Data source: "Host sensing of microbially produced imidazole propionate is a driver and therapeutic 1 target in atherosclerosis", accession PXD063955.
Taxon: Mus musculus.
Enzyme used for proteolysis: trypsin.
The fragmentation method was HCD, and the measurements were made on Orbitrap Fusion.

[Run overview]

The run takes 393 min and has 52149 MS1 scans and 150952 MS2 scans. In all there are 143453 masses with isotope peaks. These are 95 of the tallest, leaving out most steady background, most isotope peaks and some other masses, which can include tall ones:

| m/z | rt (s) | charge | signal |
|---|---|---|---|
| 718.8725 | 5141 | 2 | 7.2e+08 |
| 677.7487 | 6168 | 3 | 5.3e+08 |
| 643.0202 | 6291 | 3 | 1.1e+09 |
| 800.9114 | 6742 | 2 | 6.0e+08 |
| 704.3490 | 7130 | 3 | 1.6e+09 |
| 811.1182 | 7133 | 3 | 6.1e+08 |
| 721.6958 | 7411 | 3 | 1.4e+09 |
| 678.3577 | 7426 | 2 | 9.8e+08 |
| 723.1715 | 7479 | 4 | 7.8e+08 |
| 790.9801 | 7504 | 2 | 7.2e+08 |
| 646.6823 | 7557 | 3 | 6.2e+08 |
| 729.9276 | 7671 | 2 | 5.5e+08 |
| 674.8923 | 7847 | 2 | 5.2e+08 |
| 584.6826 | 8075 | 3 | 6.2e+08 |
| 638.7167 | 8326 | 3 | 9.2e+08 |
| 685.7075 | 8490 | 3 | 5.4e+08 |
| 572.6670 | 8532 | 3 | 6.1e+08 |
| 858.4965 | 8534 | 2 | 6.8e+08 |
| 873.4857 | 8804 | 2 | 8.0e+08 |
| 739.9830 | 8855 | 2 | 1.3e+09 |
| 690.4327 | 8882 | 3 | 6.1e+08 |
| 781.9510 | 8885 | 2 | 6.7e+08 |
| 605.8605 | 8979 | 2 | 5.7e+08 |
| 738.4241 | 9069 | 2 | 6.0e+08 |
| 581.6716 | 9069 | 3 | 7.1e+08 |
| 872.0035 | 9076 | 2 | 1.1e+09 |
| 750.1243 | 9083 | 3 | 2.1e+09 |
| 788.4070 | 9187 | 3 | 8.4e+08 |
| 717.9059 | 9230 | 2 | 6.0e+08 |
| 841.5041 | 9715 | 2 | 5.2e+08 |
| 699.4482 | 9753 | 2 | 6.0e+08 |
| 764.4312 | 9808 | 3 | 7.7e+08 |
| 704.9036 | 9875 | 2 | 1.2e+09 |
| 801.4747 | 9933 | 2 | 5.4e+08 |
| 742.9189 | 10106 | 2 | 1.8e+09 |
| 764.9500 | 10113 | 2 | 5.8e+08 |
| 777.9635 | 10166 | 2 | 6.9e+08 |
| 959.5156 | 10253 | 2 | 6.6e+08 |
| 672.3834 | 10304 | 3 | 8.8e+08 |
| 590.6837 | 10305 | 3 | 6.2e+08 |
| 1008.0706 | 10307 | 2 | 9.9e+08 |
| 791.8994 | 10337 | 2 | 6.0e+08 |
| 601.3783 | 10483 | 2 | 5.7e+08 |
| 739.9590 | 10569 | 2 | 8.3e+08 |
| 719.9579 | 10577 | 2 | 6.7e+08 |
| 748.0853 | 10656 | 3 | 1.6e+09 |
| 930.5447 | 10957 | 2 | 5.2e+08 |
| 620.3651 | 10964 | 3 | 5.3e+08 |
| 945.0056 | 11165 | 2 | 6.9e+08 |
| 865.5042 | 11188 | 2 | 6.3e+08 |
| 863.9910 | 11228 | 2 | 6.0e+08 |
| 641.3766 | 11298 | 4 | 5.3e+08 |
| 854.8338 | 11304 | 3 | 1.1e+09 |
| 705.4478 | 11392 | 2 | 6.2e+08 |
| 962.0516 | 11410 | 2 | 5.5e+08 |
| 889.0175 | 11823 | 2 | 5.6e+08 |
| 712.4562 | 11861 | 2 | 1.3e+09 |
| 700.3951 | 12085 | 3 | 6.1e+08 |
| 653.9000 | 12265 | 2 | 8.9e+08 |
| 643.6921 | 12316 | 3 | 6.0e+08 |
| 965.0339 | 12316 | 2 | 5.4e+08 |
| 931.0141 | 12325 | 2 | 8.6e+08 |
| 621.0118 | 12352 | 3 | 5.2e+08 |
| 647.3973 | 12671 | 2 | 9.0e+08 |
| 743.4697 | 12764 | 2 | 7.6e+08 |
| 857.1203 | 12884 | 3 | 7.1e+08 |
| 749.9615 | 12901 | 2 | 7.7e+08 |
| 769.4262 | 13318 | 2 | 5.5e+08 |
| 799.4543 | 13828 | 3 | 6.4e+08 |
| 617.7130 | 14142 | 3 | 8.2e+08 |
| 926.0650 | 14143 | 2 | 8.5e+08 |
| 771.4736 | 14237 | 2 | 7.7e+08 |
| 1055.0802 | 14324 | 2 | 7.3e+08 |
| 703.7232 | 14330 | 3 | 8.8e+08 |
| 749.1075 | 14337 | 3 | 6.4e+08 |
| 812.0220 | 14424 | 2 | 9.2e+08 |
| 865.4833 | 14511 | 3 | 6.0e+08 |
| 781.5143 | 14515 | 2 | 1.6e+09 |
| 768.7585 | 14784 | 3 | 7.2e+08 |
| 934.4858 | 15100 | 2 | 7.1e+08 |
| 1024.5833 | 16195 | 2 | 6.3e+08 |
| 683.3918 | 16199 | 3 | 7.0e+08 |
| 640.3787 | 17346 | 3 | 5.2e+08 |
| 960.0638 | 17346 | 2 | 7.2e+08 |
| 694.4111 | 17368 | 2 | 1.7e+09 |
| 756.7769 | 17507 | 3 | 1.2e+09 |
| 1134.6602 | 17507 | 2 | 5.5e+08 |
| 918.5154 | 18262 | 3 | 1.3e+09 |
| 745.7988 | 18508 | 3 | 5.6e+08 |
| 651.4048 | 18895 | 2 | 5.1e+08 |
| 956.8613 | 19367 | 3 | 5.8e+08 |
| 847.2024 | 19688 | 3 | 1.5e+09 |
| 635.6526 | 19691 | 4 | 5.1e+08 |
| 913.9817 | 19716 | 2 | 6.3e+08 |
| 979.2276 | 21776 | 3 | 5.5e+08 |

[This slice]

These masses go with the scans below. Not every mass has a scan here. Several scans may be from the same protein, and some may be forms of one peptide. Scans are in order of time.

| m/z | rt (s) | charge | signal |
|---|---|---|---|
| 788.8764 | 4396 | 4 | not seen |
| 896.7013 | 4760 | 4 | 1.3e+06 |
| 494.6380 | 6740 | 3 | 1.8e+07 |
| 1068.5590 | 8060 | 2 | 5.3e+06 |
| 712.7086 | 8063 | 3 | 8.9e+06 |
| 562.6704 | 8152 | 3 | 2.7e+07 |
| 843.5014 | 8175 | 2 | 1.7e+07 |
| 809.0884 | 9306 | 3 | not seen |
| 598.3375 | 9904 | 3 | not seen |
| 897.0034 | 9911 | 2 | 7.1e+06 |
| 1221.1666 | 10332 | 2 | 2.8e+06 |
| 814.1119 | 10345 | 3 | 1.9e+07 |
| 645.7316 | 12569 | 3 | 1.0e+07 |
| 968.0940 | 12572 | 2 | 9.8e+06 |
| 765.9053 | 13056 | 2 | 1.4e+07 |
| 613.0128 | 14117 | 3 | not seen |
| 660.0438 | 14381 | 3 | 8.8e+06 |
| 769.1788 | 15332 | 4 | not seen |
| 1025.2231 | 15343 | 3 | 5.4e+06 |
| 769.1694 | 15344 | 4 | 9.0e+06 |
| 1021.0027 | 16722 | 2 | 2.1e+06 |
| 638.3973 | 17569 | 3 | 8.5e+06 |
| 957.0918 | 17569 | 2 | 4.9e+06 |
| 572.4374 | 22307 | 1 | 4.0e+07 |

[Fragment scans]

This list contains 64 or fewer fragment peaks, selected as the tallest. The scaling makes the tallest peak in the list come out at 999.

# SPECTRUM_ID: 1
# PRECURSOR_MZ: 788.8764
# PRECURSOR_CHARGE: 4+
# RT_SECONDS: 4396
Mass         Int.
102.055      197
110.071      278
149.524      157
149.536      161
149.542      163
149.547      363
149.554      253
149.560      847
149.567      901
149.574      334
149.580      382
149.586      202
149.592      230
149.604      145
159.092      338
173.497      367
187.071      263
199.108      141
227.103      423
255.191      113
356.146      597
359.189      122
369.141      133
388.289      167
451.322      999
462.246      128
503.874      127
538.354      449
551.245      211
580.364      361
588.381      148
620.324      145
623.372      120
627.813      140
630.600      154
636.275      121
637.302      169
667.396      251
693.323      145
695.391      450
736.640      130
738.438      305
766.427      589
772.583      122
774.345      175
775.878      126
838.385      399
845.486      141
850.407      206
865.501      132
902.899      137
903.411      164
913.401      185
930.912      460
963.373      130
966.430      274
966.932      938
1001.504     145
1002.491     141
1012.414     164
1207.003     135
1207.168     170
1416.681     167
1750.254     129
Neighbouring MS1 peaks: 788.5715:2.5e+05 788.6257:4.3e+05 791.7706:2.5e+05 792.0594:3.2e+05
Suggested sequence: (+304.21)-EADTEANHTESGQEGAPEEVADEK(+304.21) at M+1 - very likely, 85%
Source protein: Condensin complex subunit 2 (Ncaph, Q8C156)
Annotated peaks: 102.055 (imm(E)) | 110.071 (imm(H)) | 356.146 (PEE internal) | 451.322 (y1) | 580.364 (y2) | 620.324 (b3) | 637.302 (b9^2) | 695.391 (y3) | 766.427 (y4) | 850.407 (b5) | 865.501 (y5) | 930.912 (b15^2) | 966.430 (b16^2) | 966.932 (b16^2 13C)

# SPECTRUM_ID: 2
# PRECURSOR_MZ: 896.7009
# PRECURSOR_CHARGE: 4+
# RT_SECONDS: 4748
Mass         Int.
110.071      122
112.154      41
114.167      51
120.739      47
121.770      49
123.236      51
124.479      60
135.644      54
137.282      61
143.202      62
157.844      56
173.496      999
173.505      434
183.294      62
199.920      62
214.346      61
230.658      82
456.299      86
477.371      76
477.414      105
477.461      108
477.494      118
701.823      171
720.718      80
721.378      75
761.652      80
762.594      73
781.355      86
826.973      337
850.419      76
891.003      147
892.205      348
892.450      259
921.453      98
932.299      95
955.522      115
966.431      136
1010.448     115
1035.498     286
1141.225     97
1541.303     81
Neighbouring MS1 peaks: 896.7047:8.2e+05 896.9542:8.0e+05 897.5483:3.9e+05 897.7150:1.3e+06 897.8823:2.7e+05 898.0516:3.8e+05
Suggested sequence: (+304.21)-EADTEANHTESGQEGAPEEVADEK(+304.21)K(+304.21) - very likely, 90%
Source protein: Condensin complex subunit 2 (Ncaph, Q8C156)
Annotated peaks: 110.071 (imm(H)) | 701.823 (b10^2) | 721.378 (b4) | 826.973 (y9^2) | 850.419 (b5) | 891.003 (y11^2) | 892.205 (precursor-18^4) | 892.450 (precursor-17^4) | 921.453 (b6) | 955.522 (y12^2) | 966.431 (b16^2) | 1035.498 (b7)

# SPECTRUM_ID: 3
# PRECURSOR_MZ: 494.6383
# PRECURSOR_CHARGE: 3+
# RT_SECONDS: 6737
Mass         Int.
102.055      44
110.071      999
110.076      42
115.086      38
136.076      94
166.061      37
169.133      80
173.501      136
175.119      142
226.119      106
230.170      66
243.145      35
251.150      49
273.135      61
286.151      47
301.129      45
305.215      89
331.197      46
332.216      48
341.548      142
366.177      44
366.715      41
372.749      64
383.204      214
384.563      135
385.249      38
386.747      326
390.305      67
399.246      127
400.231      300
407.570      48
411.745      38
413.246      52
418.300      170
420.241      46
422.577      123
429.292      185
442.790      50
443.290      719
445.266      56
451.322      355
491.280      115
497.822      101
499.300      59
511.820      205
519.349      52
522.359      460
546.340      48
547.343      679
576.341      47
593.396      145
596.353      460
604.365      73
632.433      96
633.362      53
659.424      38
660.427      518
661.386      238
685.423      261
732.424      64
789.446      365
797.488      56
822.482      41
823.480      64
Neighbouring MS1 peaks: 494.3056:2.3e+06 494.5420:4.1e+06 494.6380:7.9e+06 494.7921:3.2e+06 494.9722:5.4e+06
Suggested sequence: (+304.21)-IEIHYAK(+304.21) - near certain, 99%
Source protein: Condensin complex subunit 2 (Ncaph, Q8C156)
Annotated peaks: 102.055 (imm(E)) | 110.071 (imm(H)) | 136.076 (imm(Y)) | 251.150 (IH internal) | 273.135 (HY-28 internal) | 301.129 (HY internal) | 305.215 (cleaved tag) | 390.305 (a1) | 399.246 (b4^2) | 411.745 (y4^2) | 418.300 (b1) | 451.322 (y1) | 519.349 (a2) | 522.359 (y2) | 547.343 (b2) | 632.433 (a3) | 660.427 (b3) | 685.423 (y3) | 797.488 (b4) | 822.482 (y4)

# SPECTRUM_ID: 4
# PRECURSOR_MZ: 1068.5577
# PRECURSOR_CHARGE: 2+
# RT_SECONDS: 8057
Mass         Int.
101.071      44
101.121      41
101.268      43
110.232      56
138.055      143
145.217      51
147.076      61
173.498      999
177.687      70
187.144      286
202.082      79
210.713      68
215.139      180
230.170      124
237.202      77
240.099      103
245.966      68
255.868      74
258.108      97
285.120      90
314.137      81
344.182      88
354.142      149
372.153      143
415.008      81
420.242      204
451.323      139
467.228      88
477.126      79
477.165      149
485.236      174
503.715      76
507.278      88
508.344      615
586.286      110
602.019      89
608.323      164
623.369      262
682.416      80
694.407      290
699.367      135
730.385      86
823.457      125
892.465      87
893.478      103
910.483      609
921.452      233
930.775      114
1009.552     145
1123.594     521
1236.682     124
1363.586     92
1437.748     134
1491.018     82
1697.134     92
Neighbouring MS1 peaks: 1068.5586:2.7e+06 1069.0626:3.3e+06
Suggested sequence: TIEQNLSNINVSEADGK(+304.21) - near certain, 99%
Source protein: Condensin complex subunit 2 (Ncaph, Q8C156)
Annotated peaks: 101.071 (imm(Q)) | 187.144 (a2) | 202.082 (SN internal) | 215.139 (b2) | 240.099 (EQ-18 internal) | 258.108 (EQ internal) | 344.182 (b3) | 354.142 (EQN-18 internal) | 372.153 (EQN internal) | 451.323 (y1) | 485.236 (IEQN internal) | 508.344 (y2) | 586.286 (b5) | 623.369 (y3) | 694.407 (y4) | 699.367 (b6) | 823.457 (y5) | 892.465 (y6-18) | 910.483 (y6) | 1009.552 (y7) | 1123.594 (y8) | 1236.682 (y9) | 1437.748 (y11)

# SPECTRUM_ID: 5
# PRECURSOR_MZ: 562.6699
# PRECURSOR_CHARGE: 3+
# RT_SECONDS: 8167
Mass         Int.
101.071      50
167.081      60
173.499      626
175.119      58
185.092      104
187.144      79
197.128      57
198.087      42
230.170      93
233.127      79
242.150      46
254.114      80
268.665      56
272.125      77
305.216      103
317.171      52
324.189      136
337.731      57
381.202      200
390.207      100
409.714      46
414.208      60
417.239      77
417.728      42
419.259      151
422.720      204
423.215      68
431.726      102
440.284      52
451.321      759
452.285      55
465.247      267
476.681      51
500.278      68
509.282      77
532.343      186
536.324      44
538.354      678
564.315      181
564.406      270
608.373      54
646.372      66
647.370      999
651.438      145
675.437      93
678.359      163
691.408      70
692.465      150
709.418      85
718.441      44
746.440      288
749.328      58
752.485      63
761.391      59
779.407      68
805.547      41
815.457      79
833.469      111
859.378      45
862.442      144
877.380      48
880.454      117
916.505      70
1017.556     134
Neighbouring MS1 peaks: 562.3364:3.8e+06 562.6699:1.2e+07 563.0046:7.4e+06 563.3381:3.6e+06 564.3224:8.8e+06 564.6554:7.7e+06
Suggested sequence: (+304.21)-NIDVSTTISK(+304.21) - near certain, 99%
Source protein: Condensin complex subunit 2 (Ncaph, Q8C156)
Annotated peaks: 305.216 (cleaved tag) | 419.259 (b1) | 451.321 (y1) | 532.343 (b2) | 538.354 (y2) | 647.370 (b3) | 651.438 (y3) | 718.441 (a4) | 746.440 (b4) | 752.485 (y4) | 815.457 (b5-18) | 833.469 (b5) | 916.505 (b6-18) | 1017.556 (b7-18)
Probable co-eluting peptide: (+304.21)-C(+57.02)VNTTLQIK(+304.21)/3 at m/z 562.34, with 564.315 (b2) | 564.406 (y2) | 678.359 (b3) | 692.465 (y3) | 779.407 (b4) | 805.547 (y4) | 880.454 (b5)

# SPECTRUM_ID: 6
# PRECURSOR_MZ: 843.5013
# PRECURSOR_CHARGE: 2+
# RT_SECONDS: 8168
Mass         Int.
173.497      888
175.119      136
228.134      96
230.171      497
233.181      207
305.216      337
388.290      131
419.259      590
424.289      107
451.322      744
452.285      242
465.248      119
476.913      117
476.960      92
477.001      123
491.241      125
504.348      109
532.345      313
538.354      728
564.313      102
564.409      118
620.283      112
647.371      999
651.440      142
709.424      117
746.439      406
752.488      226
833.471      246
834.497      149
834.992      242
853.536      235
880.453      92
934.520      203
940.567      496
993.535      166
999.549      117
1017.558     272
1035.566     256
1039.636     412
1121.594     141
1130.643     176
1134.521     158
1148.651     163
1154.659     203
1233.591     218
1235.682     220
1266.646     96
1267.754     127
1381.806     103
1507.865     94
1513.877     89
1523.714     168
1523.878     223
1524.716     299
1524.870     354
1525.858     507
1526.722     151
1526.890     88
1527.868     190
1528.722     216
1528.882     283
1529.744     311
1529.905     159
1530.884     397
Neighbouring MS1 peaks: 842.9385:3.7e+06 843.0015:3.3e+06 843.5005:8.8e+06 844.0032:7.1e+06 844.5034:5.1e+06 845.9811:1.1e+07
Same neutral mass as scan 5, at another charge and at about the same time. Recurring here: scan 5's b2, b3, b4, b5, y1, y2, y3 and y4.
Suggested sequence: (+304.21)-NIDVSTTISK(+304.21) - near certain, 99%
Source protein: Condensin complex subunit 2 (Ncaph, Q8C156)
Annotated peaks: 305.216 (cleaved tag) | 419.259 (b1) | 451.322 (y1) | 504.348 (a2) | 532.345 (b2) | 538.354 (y2) | 647.371 (b3) | 651.440 (y3) | 746.439 (b4) | 752.488 (y4) | 833.471 (b5) | 834.497 (precursor-18^2) | 834.992 (precursor-17^2) | 853.536 (y5) | 934.520 (b6) | 940.567 (y6) | 1017.558 (b7-18) | 1035.566 (b7) | 1039.636 (y7) | 1130.643 (b8-18) | 1148.651 (b8) | 1154.659 (y8) | 1235.682 (b9) | 1267.754 (y9)

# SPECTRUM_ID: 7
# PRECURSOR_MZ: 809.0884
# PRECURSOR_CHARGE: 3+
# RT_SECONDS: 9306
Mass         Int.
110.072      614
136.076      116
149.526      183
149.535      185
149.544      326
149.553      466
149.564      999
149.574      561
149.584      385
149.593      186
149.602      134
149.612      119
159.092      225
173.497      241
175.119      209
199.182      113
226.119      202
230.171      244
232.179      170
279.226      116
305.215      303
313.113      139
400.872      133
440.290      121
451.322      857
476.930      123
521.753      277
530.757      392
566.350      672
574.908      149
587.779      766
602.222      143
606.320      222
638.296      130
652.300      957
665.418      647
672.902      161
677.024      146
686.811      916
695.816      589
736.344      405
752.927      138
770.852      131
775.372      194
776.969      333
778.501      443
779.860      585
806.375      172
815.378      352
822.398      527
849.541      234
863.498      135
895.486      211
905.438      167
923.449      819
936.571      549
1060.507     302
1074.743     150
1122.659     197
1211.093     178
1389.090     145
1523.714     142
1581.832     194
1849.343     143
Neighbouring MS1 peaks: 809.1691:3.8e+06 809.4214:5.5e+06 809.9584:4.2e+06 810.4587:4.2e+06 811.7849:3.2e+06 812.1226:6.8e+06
Suggested sequence: (+304.21)-WDSETHNESVSALVDK(+304.21) - near certain, 99%
Source protein: Condensin complex subunit 2 (Ncaph, Q8C156)
Annotated peaks: 110.072 (imm(H)) | 159.092 (imm(W)) | 305.215 (cleaved tag) | 451.322 (y1) | 521.753 (b6-18^2) | 530.757 (b6^2) | 566.350 (y2) | 587.779 (b7^2) | 606.320 (b2) | 652.300 (b8^2) | 665.418 (y3) | 686.811 (b9-18^2) | 695.816 (b9^2) | 736.344 (b10-18^2) | 778.501 (y4) | 779.860 (b11-18^2) | 815.378 (b12-18^2) | 822.398 (b4) | 849.541 (y5) | 905.438 (b5-18) | 923.449 (b5) | 936.571 (y6) | 1060.507 (b6)

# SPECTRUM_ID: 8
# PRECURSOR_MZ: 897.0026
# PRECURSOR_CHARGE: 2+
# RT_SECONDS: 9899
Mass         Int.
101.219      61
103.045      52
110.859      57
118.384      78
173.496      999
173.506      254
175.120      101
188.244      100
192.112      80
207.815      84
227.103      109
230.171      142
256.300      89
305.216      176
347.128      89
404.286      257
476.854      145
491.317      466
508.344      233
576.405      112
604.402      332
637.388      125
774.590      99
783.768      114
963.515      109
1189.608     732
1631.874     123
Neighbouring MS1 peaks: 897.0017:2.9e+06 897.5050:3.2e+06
Suggested sequence: (+304.21)-VSIPEYYEGK(+304.21) - near certain, 99%
Source protein: Fatty acyl-CoA reductase 1 (Far1, Q922J9)
Annotated peaks: 227.103 (PE internal) | 305.216 (cleaved tag) | 404.286 (b1) | 491.317 (b2) | 508.344 (y2) | 576.405 (a3) | 604.402 (b3) | 637.388 (y3) | 963.515 (y5) | 1189.608 (y7)

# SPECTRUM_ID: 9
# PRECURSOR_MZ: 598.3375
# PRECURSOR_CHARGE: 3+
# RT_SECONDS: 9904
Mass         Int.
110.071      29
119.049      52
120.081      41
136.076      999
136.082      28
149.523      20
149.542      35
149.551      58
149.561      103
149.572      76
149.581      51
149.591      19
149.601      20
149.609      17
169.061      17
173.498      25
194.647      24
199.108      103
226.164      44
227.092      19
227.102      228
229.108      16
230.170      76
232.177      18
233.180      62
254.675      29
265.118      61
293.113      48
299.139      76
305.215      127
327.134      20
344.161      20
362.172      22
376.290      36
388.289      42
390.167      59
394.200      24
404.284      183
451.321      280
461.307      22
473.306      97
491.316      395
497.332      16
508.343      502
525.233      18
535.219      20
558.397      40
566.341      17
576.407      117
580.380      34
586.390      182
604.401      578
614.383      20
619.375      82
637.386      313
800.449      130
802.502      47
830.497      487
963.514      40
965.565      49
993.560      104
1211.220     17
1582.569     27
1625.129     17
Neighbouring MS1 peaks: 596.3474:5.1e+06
The same neutral mass as scan 8, in a different charge state and at about the same time. Shared peaks include scan 8's b1, b2, b3, y2, y3 and y5.
Suggested sequence: (+304.21)-VSIPEYYEGK(+304.21) - near certain, 99%
Source protein: Fatty acyl-CoA reductase 1 (Far1, Q922J9)
Annotated peaks: 136.076 (imm(Y)) | 199.108 (PE-28 internal) | 226.164 (y1^2) | 227.102 (PE internal) | 254.675 (y2^2) | 265.118 (EY-28 internal) | 293.113 (EY internal) | 299.139 (YY-28 internal) | 305.215 (cleaved tag) | 327.134 (YY internal) | 376.290 (a1) | 390.167 (PEY internal) | 404.284 (b1) | 451.321 (y1) | 473.306 (b2-18) | 491.316 (b2) | 508.343 (y2) | 576.407 (a3) | 586.390 (b3-18) | 604.401 (b3) | 619.375 (y3-18) | 637.386 (y3) | 800.449 (y4) | 802.502 (a5) | 830.497 (b5) | 963.514 (y5) | 965.565 (a6) | 993.560 (b6)

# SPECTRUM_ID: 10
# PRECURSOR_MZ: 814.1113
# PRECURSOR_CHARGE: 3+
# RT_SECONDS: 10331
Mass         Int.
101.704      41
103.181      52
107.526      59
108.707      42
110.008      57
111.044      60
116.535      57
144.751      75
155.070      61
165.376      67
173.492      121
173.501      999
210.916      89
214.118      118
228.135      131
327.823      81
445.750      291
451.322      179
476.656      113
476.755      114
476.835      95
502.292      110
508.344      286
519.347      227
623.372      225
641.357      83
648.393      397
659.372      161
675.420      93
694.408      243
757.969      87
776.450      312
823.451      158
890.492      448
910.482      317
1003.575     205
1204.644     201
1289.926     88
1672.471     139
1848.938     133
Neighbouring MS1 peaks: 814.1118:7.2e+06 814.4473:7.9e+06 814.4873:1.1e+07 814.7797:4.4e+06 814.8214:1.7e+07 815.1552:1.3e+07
Relative to scan 4, this peptide measures about 304.21 Da heavier. Recurring here: scan 4's y1, y2, y3, y4, y5 and y6. Shifted by that mass: scan 4's b2 to 519.347, b3 to 648.393, b5 to 890.492, b6 to 1003.575.
Suggested sequence: (+304.21)-TIEQNLSNINVSEADGK(+304.21) - near certain, 99%
Source protein: Condensin complex subunit 2 (Ncaph, Q8C156)
Annotated peaks: 214.118 (NV internal) | 228.135 (NL internal) | 451.322 (y1) | 508.344 (y2) | 519.347 (b2) | 623.372 (y3) | 648.393 (b3) | 694.408 (y4) | 776.450 (b4) | 823.451 (y5) | 890.492 (b5) | 910.482 (y6) | 1003.575 (b6) | 1204.644 (b8)

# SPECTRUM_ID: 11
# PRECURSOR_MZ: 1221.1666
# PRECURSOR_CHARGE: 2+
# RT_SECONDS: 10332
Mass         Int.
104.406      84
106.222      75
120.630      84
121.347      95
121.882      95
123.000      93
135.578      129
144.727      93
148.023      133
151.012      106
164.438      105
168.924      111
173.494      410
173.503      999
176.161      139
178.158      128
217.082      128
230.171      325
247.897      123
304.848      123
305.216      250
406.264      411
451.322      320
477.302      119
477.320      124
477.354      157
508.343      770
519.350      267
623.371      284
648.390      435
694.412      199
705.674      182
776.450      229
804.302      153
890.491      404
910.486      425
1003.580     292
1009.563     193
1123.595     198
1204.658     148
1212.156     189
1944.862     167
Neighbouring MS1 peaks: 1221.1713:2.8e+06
Suggested sequence: (+304.21)-TIEQNLSNINVSEADGK(+304.21) at M+1 - near certain, 99%
Source protein: Condensin complex subunit 2 (Ncaph, Q8C156)
Annotated peaks: 217.082 (SE internal) | 305.216 (cleaved tag) | 406.264 (b1) | 451.322 (y1) | 508.343 (y2) | 519.350 (b2) | 623.371 (y3) | 648.390 (b3) | 694.412 (y4) | 776.450 (b4) | 890.491 (b5) | 910.486 (y6) | 1003.580 (b6) | 1009.563 (y7) | 1123.595 (y8) | 1204.658 (b8) | 1212.156 (precursor-17^2)

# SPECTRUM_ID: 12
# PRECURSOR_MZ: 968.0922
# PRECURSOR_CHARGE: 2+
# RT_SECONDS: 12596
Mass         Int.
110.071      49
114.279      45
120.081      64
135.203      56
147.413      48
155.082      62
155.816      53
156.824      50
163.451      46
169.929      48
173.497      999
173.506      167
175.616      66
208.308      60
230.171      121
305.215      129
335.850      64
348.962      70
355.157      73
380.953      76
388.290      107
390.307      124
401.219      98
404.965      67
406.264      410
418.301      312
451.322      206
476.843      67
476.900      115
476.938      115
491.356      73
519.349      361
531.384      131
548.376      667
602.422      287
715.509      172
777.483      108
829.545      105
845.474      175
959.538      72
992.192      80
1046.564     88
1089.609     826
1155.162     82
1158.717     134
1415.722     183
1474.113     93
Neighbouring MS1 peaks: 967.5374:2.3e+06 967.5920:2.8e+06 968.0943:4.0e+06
Suggested sequence: (+304.21)-IIAINSELTQPK(+304.21) - near certain, 99%
Source protein: Fatty acyl-CoA reductase 1 (Far1, Q922J9)
Annotated peaks: 305.215 (cleaved tag) | 390.307 (a1) | 418.301 (b1) | 451.322 (y1) | 531.384 (b2) | 548.376 (y2) | 602.422 (b3) | 715.509 (b4) | 777.483 (y4) | 829.545 (b5) | 1089.609 (y7-17) | 1158.717 (b8)

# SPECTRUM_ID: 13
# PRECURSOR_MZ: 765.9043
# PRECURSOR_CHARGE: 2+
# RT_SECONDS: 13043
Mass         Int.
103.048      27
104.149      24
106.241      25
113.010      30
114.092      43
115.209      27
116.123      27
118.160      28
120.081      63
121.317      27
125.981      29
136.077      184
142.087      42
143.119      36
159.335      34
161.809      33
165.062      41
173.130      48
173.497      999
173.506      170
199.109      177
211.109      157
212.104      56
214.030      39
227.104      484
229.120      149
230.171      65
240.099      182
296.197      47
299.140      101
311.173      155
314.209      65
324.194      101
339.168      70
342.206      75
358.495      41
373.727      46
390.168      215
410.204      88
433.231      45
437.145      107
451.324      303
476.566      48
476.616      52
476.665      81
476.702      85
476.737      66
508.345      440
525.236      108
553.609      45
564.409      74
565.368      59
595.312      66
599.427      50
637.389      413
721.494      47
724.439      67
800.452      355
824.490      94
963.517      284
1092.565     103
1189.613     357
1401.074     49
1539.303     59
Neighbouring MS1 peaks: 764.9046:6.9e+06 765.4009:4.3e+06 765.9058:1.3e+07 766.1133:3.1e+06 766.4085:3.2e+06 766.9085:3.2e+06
Compared with scan 8, the neutral mass is about 262.20 Da lighter. Recurring here: scan 8's y2, y3, y5 and y7. Moved by the same mass: scan 8's b1 to 142.087, b2 to 229.120, b3 to 342.206.
Suggested sequence: (+42.01)-VSIPEYYEGK(+304.21) - near certain, 99%
Source protein: Fatty acyl-CoA reductase 1 (Far1, Q922J9)
Annotated peaks: 114.092 (a1) | 136.077 (imm(Y)) | 142.087 (b1) | 199.109 (PE-28 internal) | 211.109 (b2-18) | 227.104 (PE internal) | 229.120 (b2) | 314.209 (a3) | 324.194 (b3-18) | 342.206 (b3) | 390.168 (PEY internal) | 451.324 (y1) | 508.345 (y2) | 595.312 (y7^2) | 637.389 (y3) | 800.452 (y4) | 963.517 (y5) | 1092.565 (y6) | 1189.613 (y7)

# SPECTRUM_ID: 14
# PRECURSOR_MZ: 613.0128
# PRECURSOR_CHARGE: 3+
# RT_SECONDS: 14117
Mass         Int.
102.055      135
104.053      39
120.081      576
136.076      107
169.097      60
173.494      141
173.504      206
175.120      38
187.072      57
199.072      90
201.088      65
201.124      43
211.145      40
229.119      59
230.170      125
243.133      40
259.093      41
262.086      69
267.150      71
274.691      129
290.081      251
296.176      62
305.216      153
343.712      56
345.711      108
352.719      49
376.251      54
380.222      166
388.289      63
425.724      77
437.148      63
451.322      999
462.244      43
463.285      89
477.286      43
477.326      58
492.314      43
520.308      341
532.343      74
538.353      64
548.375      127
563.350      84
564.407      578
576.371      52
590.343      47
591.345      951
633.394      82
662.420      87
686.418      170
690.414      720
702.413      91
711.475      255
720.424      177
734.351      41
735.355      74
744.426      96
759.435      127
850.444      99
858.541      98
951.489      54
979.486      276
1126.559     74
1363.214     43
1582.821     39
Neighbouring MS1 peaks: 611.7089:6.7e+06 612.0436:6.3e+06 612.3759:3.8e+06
Suggested sequence: (+304.21)-SGAAVC(+57.02)EFFLK(+304.21) - near certain, 99%
Source protein: Cleavage and polyadenylation specificity factor subunit 4 (Cpsf4, Q8BQZ5)
Annotated peaks: 102.055 (imm(E)) | 120.081 (imm(F)) | 262.086 (C(+57.02)E-28 internal) | 290.081 (C(+57.02)E internal) | 305.216 (cleaved tag) | 437.148 (C(+57.02)EF internal) | 451.322 (y1) | 492.314 (a3) | 520.308 (b3) | 563.350 (a4) | 564.407 (y2) | 591.345 (b4) | 662.420 (a5) | 690.414 (b5) | 711.475 (y3) | 850.444 (b6) | 858.541 (y4) | 951.489 (a7) | 979.486 (b7) | 1126.559 (b8)

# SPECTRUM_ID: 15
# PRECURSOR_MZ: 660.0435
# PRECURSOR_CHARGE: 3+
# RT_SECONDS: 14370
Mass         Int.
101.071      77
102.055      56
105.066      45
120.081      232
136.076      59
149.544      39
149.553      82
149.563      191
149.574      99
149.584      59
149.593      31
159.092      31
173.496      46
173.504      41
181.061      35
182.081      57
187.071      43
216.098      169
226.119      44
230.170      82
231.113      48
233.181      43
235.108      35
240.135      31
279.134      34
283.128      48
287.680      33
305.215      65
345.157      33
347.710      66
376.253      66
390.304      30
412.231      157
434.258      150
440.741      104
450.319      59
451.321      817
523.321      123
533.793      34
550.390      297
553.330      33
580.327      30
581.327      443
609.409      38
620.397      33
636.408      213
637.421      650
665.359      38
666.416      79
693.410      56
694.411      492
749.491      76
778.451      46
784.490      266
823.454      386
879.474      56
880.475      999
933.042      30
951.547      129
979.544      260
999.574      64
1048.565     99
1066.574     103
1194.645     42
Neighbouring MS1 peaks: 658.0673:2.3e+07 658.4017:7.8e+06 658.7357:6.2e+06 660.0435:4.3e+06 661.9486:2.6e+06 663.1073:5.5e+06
Suggested sequence: (+304.21)-EFIEGVSQFSVK(+304.21) - near certain, 99%
Source protein: Calcineurin subunit B type 1 (Ppp3r1, Q63810)
Annotated peaks: 101.071 (imm(Q)) | 102.055 (imm(E)) | 120.081 (imm(F)) | 187.071 (EG internal) | 216.098 (SQ internal) | 235.108 (FS internal) | 305.215 (cleaved tag) | 434.258 (b1) | 451.321 (y1) | 550.390 (y2) | 553.330 (a2) | 581.327 (b2) | 620.397 (y3-17) | 637.421 (y3) | 666.416 (a3) | 694.411 (b3) | 784.490 (y4) | 823.454 (b4) | 880.475 (b5) | 951.547 (a6) | 979.544 (b6) | 999.574 (y6) | 1048.565 (b7-18) | 1066.574 (b7) | 1194.645 (b8)

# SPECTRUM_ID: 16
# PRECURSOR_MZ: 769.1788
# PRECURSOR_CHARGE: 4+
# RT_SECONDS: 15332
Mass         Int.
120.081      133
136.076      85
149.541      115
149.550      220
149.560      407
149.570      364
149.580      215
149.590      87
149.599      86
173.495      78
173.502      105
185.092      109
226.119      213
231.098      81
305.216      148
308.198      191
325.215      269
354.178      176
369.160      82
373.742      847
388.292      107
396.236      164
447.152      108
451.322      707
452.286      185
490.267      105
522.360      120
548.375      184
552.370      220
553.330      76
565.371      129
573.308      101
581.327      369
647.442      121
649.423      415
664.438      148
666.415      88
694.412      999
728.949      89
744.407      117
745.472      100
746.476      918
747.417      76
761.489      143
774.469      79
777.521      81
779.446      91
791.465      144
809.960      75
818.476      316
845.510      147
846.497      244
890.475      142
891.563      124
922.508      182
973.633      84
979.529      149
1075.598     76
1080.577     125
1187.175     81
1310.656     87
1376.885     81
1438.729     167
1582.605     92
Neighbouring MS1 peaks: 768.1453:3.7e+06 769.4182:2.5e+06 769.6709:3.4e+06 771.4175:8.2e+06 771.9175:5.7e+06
Suggested sequence: (+304.21)-FELPMGTTEQPPLPQQTQPPTK(+304.21) - very likely, 90%
Source protein: Cleavage and polyadenylation specificity factor subunit 4 (Cpsf4, Q8BQZ5)
Annotated peaks: 120.081 (imm(F)) | 226.119 (QP internal) | 231.098 (TE internal) | 305.216 (cleaved tag) | 308.198 (PPL internal) | 325.215 (y3^2) | 354.178 (PQQ internal) | 373.742 (y4^2) | 451.322 (y1) | 452.286 (b1) | 552.370 (y2) | 553.330 (a2) | 581.327 (b2) | 649.423 (y3) | 666.415 (a3) | 694.412 (b3) | 746.476 (y4) | 791.465 (b4) | 809.960 (y12-17^2) | 818.476 (y12^2) | 922.508 (b5) | 979.529 (b6) | 1080.577 (b7) | 1310.656 (b9) | 1438.729 (b10)

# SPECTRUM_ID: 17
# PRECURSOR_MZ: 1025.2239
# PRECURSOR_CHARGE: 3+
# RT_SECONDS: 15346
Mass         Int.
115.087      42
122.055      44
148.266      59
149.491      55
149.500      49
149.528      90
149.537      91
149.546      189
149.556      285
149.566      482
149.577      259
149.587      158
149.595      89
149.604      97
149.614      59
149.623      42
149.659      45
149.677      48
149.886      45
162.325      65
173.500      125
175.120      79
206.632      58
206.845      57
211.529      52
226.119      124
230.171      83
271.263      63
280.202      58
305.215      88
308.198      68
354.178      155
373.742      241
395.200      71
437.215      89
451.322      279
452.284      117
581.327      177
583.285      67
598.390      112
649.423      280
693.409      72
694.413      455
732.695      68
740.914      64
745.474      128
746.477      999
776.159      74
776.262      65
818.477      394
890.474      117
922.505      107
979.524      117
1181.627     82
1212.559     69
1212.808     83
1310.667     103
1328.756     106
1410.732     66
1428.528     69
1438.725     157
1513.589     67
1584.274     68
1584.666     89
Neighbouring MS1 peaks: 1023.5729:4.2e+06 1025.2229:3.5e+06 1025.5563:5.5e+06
Same neutral mass as scan 16, at another charge and at about the same time. The peaks in common include scan 16's b6, b9, b10, y1, y3, y4, y4^2 and y12^2.
Suggested sequence: (+304.21)-FELPMGTTEQPPLPQQTQPPTK(+304.21) - near certain, 99%
Source protein: Cleavage and polyadenylation specificity factor subunit 4 (Cpsf4, Q8BQZ5)
Annotated peaks: 226.119 (QP internal) | 305.215 (cleaved tag) | 308.198 (PPL internal) | 354.178 (PQQ internal) | 373.742 (y4^2) | 451.322 (y1) | 452.284 (b1) | 581.327 (b2) | 583.285 (PQQTQ internal) | 649.423 (y3) | 694.413 (b3) | 746.477 (y4) | 818.477 (y12^2) | 922.505 (b5) | 979.524 (b6) | 1181.627 (b8) | 1310.667 (b9) | 1328.756 (y9) | 1410.732 (a10) | 1438.725 (b10)

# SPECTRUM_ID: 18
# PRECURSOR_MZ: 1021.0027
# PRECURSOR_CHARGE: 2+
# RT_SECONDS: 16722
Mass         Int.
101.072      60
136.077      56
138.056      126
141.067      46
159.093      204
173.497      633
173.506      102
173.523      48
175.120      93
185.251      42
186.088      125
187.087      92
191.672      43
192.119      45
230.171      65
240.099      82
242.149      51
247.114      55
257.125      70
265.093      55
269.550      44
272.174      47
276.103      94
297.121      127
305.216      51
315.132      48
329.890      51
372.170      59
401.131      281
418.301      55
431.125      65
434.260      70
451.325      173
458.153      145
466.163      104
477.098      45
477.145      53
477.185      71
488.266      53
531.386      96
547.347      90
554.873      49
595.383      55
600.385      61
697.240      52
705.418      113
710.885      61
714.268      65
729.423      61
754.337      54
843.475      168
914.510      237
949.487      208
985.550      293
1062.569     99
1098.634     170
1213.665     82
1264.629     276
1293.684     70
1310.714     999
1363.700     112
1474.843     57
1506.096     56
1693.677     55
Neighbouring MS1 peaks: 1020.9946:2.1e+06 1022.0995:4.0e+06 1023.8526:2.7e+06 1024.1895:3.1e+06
Suggested sequence: (+304.21)-LEGTEDLSDVLVM(+15.99)QGD - very likely, 90%
Source protein: Condensin complex subunit 2 (Ncaph, Q8C156)
Annotated peaks: 101.072 (imm(Q)) | 305.216 (cleaved tag) | 418.301 (b1) | 466.163 (y4) | 547.347 (b2) | 705.418 (b4) | 949.487 (b6) | 1062.569 (b7) | 1264.629 (b9) | 1363.700 (b10)

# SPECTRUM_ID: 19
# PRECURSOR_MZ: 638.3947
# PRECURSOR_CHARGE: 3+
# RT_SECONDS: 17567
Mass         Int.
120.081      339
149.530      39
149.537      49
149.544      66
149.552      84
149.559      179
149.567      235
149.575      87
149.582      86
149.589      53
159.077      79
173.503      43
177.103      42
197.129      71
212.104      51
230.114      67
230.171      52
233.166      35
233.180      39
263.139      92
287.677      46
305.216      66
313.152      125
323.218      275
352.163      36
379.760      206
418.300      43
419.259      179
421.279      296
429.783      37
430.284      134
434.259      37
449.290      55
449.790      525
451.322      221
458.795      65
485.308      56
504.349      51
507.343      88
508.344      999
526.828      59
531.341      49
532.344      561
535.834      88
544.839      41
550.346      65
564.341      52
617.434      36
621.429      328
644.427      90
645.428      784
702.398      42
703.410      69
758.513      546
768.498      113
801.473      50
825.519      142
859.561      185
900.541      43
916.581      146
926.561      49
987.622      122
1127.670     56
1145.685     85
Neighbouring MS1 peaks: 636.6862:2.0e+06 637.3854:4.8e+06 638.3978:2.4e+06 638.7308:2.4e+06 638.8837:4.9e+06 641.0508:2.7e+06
Suggested sequence: (+304.21)-NILLTGATGFLGK(+304.21) - near certain, 99%
Source protein: Fatty acyl-CoA reductase 1 (Far1, Q922J9)
Annotated peaks: 120.081 (imm(F)) | 159.077 (TG internal) | 212.104 (TGA-18 internal) | 230.114 (TGA internal) | 305.216 (cleaved tag) | 419.259 (b1) | 451.322 (y1) | 504.349 (a2) | 508.344 (y2) | 532.344 (b2) | 617.434 (a3) | 621.429 (y3) | 645.428 (b3) | 758.513 (b4) | 768.498 (y4) | 825.519 (y5) | 859.561 (b5) | 916.581 (b6) | 926.561 (y6) | 987.622 (b7) | 1127.670 (b9-18) | 1145.685 (b9)

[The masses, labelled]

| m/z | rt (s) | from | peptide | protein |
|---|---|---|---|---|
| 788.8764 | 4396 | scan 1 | (+304.21)-EADTEANHTESGQEGAPEEVADEK(+304.21) at M+1 | Ncaph |
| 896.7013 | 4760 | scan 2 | (+304.21)-EADTEANHTESGQEGAPEEVADEK(+304.21)K(+304.21) | Ncaph |
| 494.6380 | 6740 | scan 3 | (+304.21)-IEIHYAK(+304.21) | Ncaph |
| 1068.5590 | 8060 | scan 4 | TIEQNLSNINVSEADGK(+304.21) | Ncaph |
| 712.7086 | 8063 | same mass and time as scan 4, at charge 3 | TIEQNLSNINVSEADGK(+304.21) | Ncaph |
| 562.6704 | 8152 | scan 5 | (+304.21)-NIDVSTTISK(+304.21) | Ncaph |
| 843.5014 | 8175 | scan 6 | (+304.21)-NIDVSTTISK(+304.21) | Ncaph |
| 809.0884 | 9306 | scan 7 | (+304.21)-WDSETHNESVSALVDK(+304.21) | Ncaph |
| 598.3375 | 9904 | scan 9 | (+304.21)-VSIPEYYEGK(+304.21) | Far1 |
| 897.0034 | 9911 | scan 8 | (+304.21)-VSIPEYYEGK(+304.21) | Far1 |
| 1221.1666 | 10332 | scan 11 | (+304.21)-TIEQNLSNINVSEADGK(+304.21) at M+1 | Ncaph |
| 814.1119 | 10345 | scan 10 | (+304.21)-TIEQNLSNINVSEADGK(+304.21) | Ncaph |
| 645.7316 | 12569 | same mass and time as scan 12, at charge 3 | (+304.21)-IIAINSELTQPK(+304.21) | Far1 |
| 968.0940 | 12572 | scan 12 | (+304.21)-IIAINSELTQPK(+304.21) | Far1 |
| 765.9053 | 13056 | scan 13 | (+42.01)-VSIPEYYEGK(+304.21) | Far1 |
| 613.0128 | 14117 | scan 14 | (+304.21)-SGAAVC(+57.02)EFFLK(+304.21) | Cpsf4 |
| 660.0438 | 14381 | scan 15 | (+304.21)-EFIEGVSQFSVK(+304.21) | Ppp3r1 |
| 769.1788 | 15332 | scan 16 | (+304.21)-FELPMGTTEQPPLPQQTQPPTK(+304.21) | Cpsf4 |
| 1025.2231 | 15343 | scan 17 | (+304.21)-FELPMGTTEQPPLPQQTQPPTK(+304.21) | Cpsf4 |
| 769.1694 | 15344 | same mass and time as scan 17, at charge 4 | (+304.21)-FELPMGTTEQPPLPQQTQPPTK(+304.21) | Cpsf4 |
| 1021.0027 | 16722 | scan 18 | (+304.21)-LEGTEDLSDVLVM(+15.99)QGD | Ncaph |
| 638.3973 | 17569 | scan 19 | (+304.21)-NILLTGATGFLGK(+304.21) | Far1 |
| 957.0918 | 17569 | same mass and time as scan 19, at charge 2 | (+304.21)-NILLTGATGFLGK(+304.21) | Far1 |
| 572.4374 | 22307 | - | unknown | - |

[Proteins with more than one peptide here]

- Scans 1, 2, 3, 4, 5, 6, 7, 10, 11 and 18: 7 peptides of Condensin complex subunit 2 (Ncaph, Q8C156). These scans cover residues 87-96, 216-232, 321-336, 621-627, 652-676 and 716-731 of its 731 residues.
- Scans 8, 9, 12, 13 and 19: 3 peptides of Fatty acyl-CoA reductase 1 (Far1, Q922J9). These scans cover residues 2-24 and 79-90 of its 515 residues.
- Scans 14, 16 and 17: 2 peptides of Cleavage and polyadenylation specificity factor subunit 4 (Cpsf4, Q8BQZ5). These scans cover residues 36-46 and 137-158 of its 211 residues.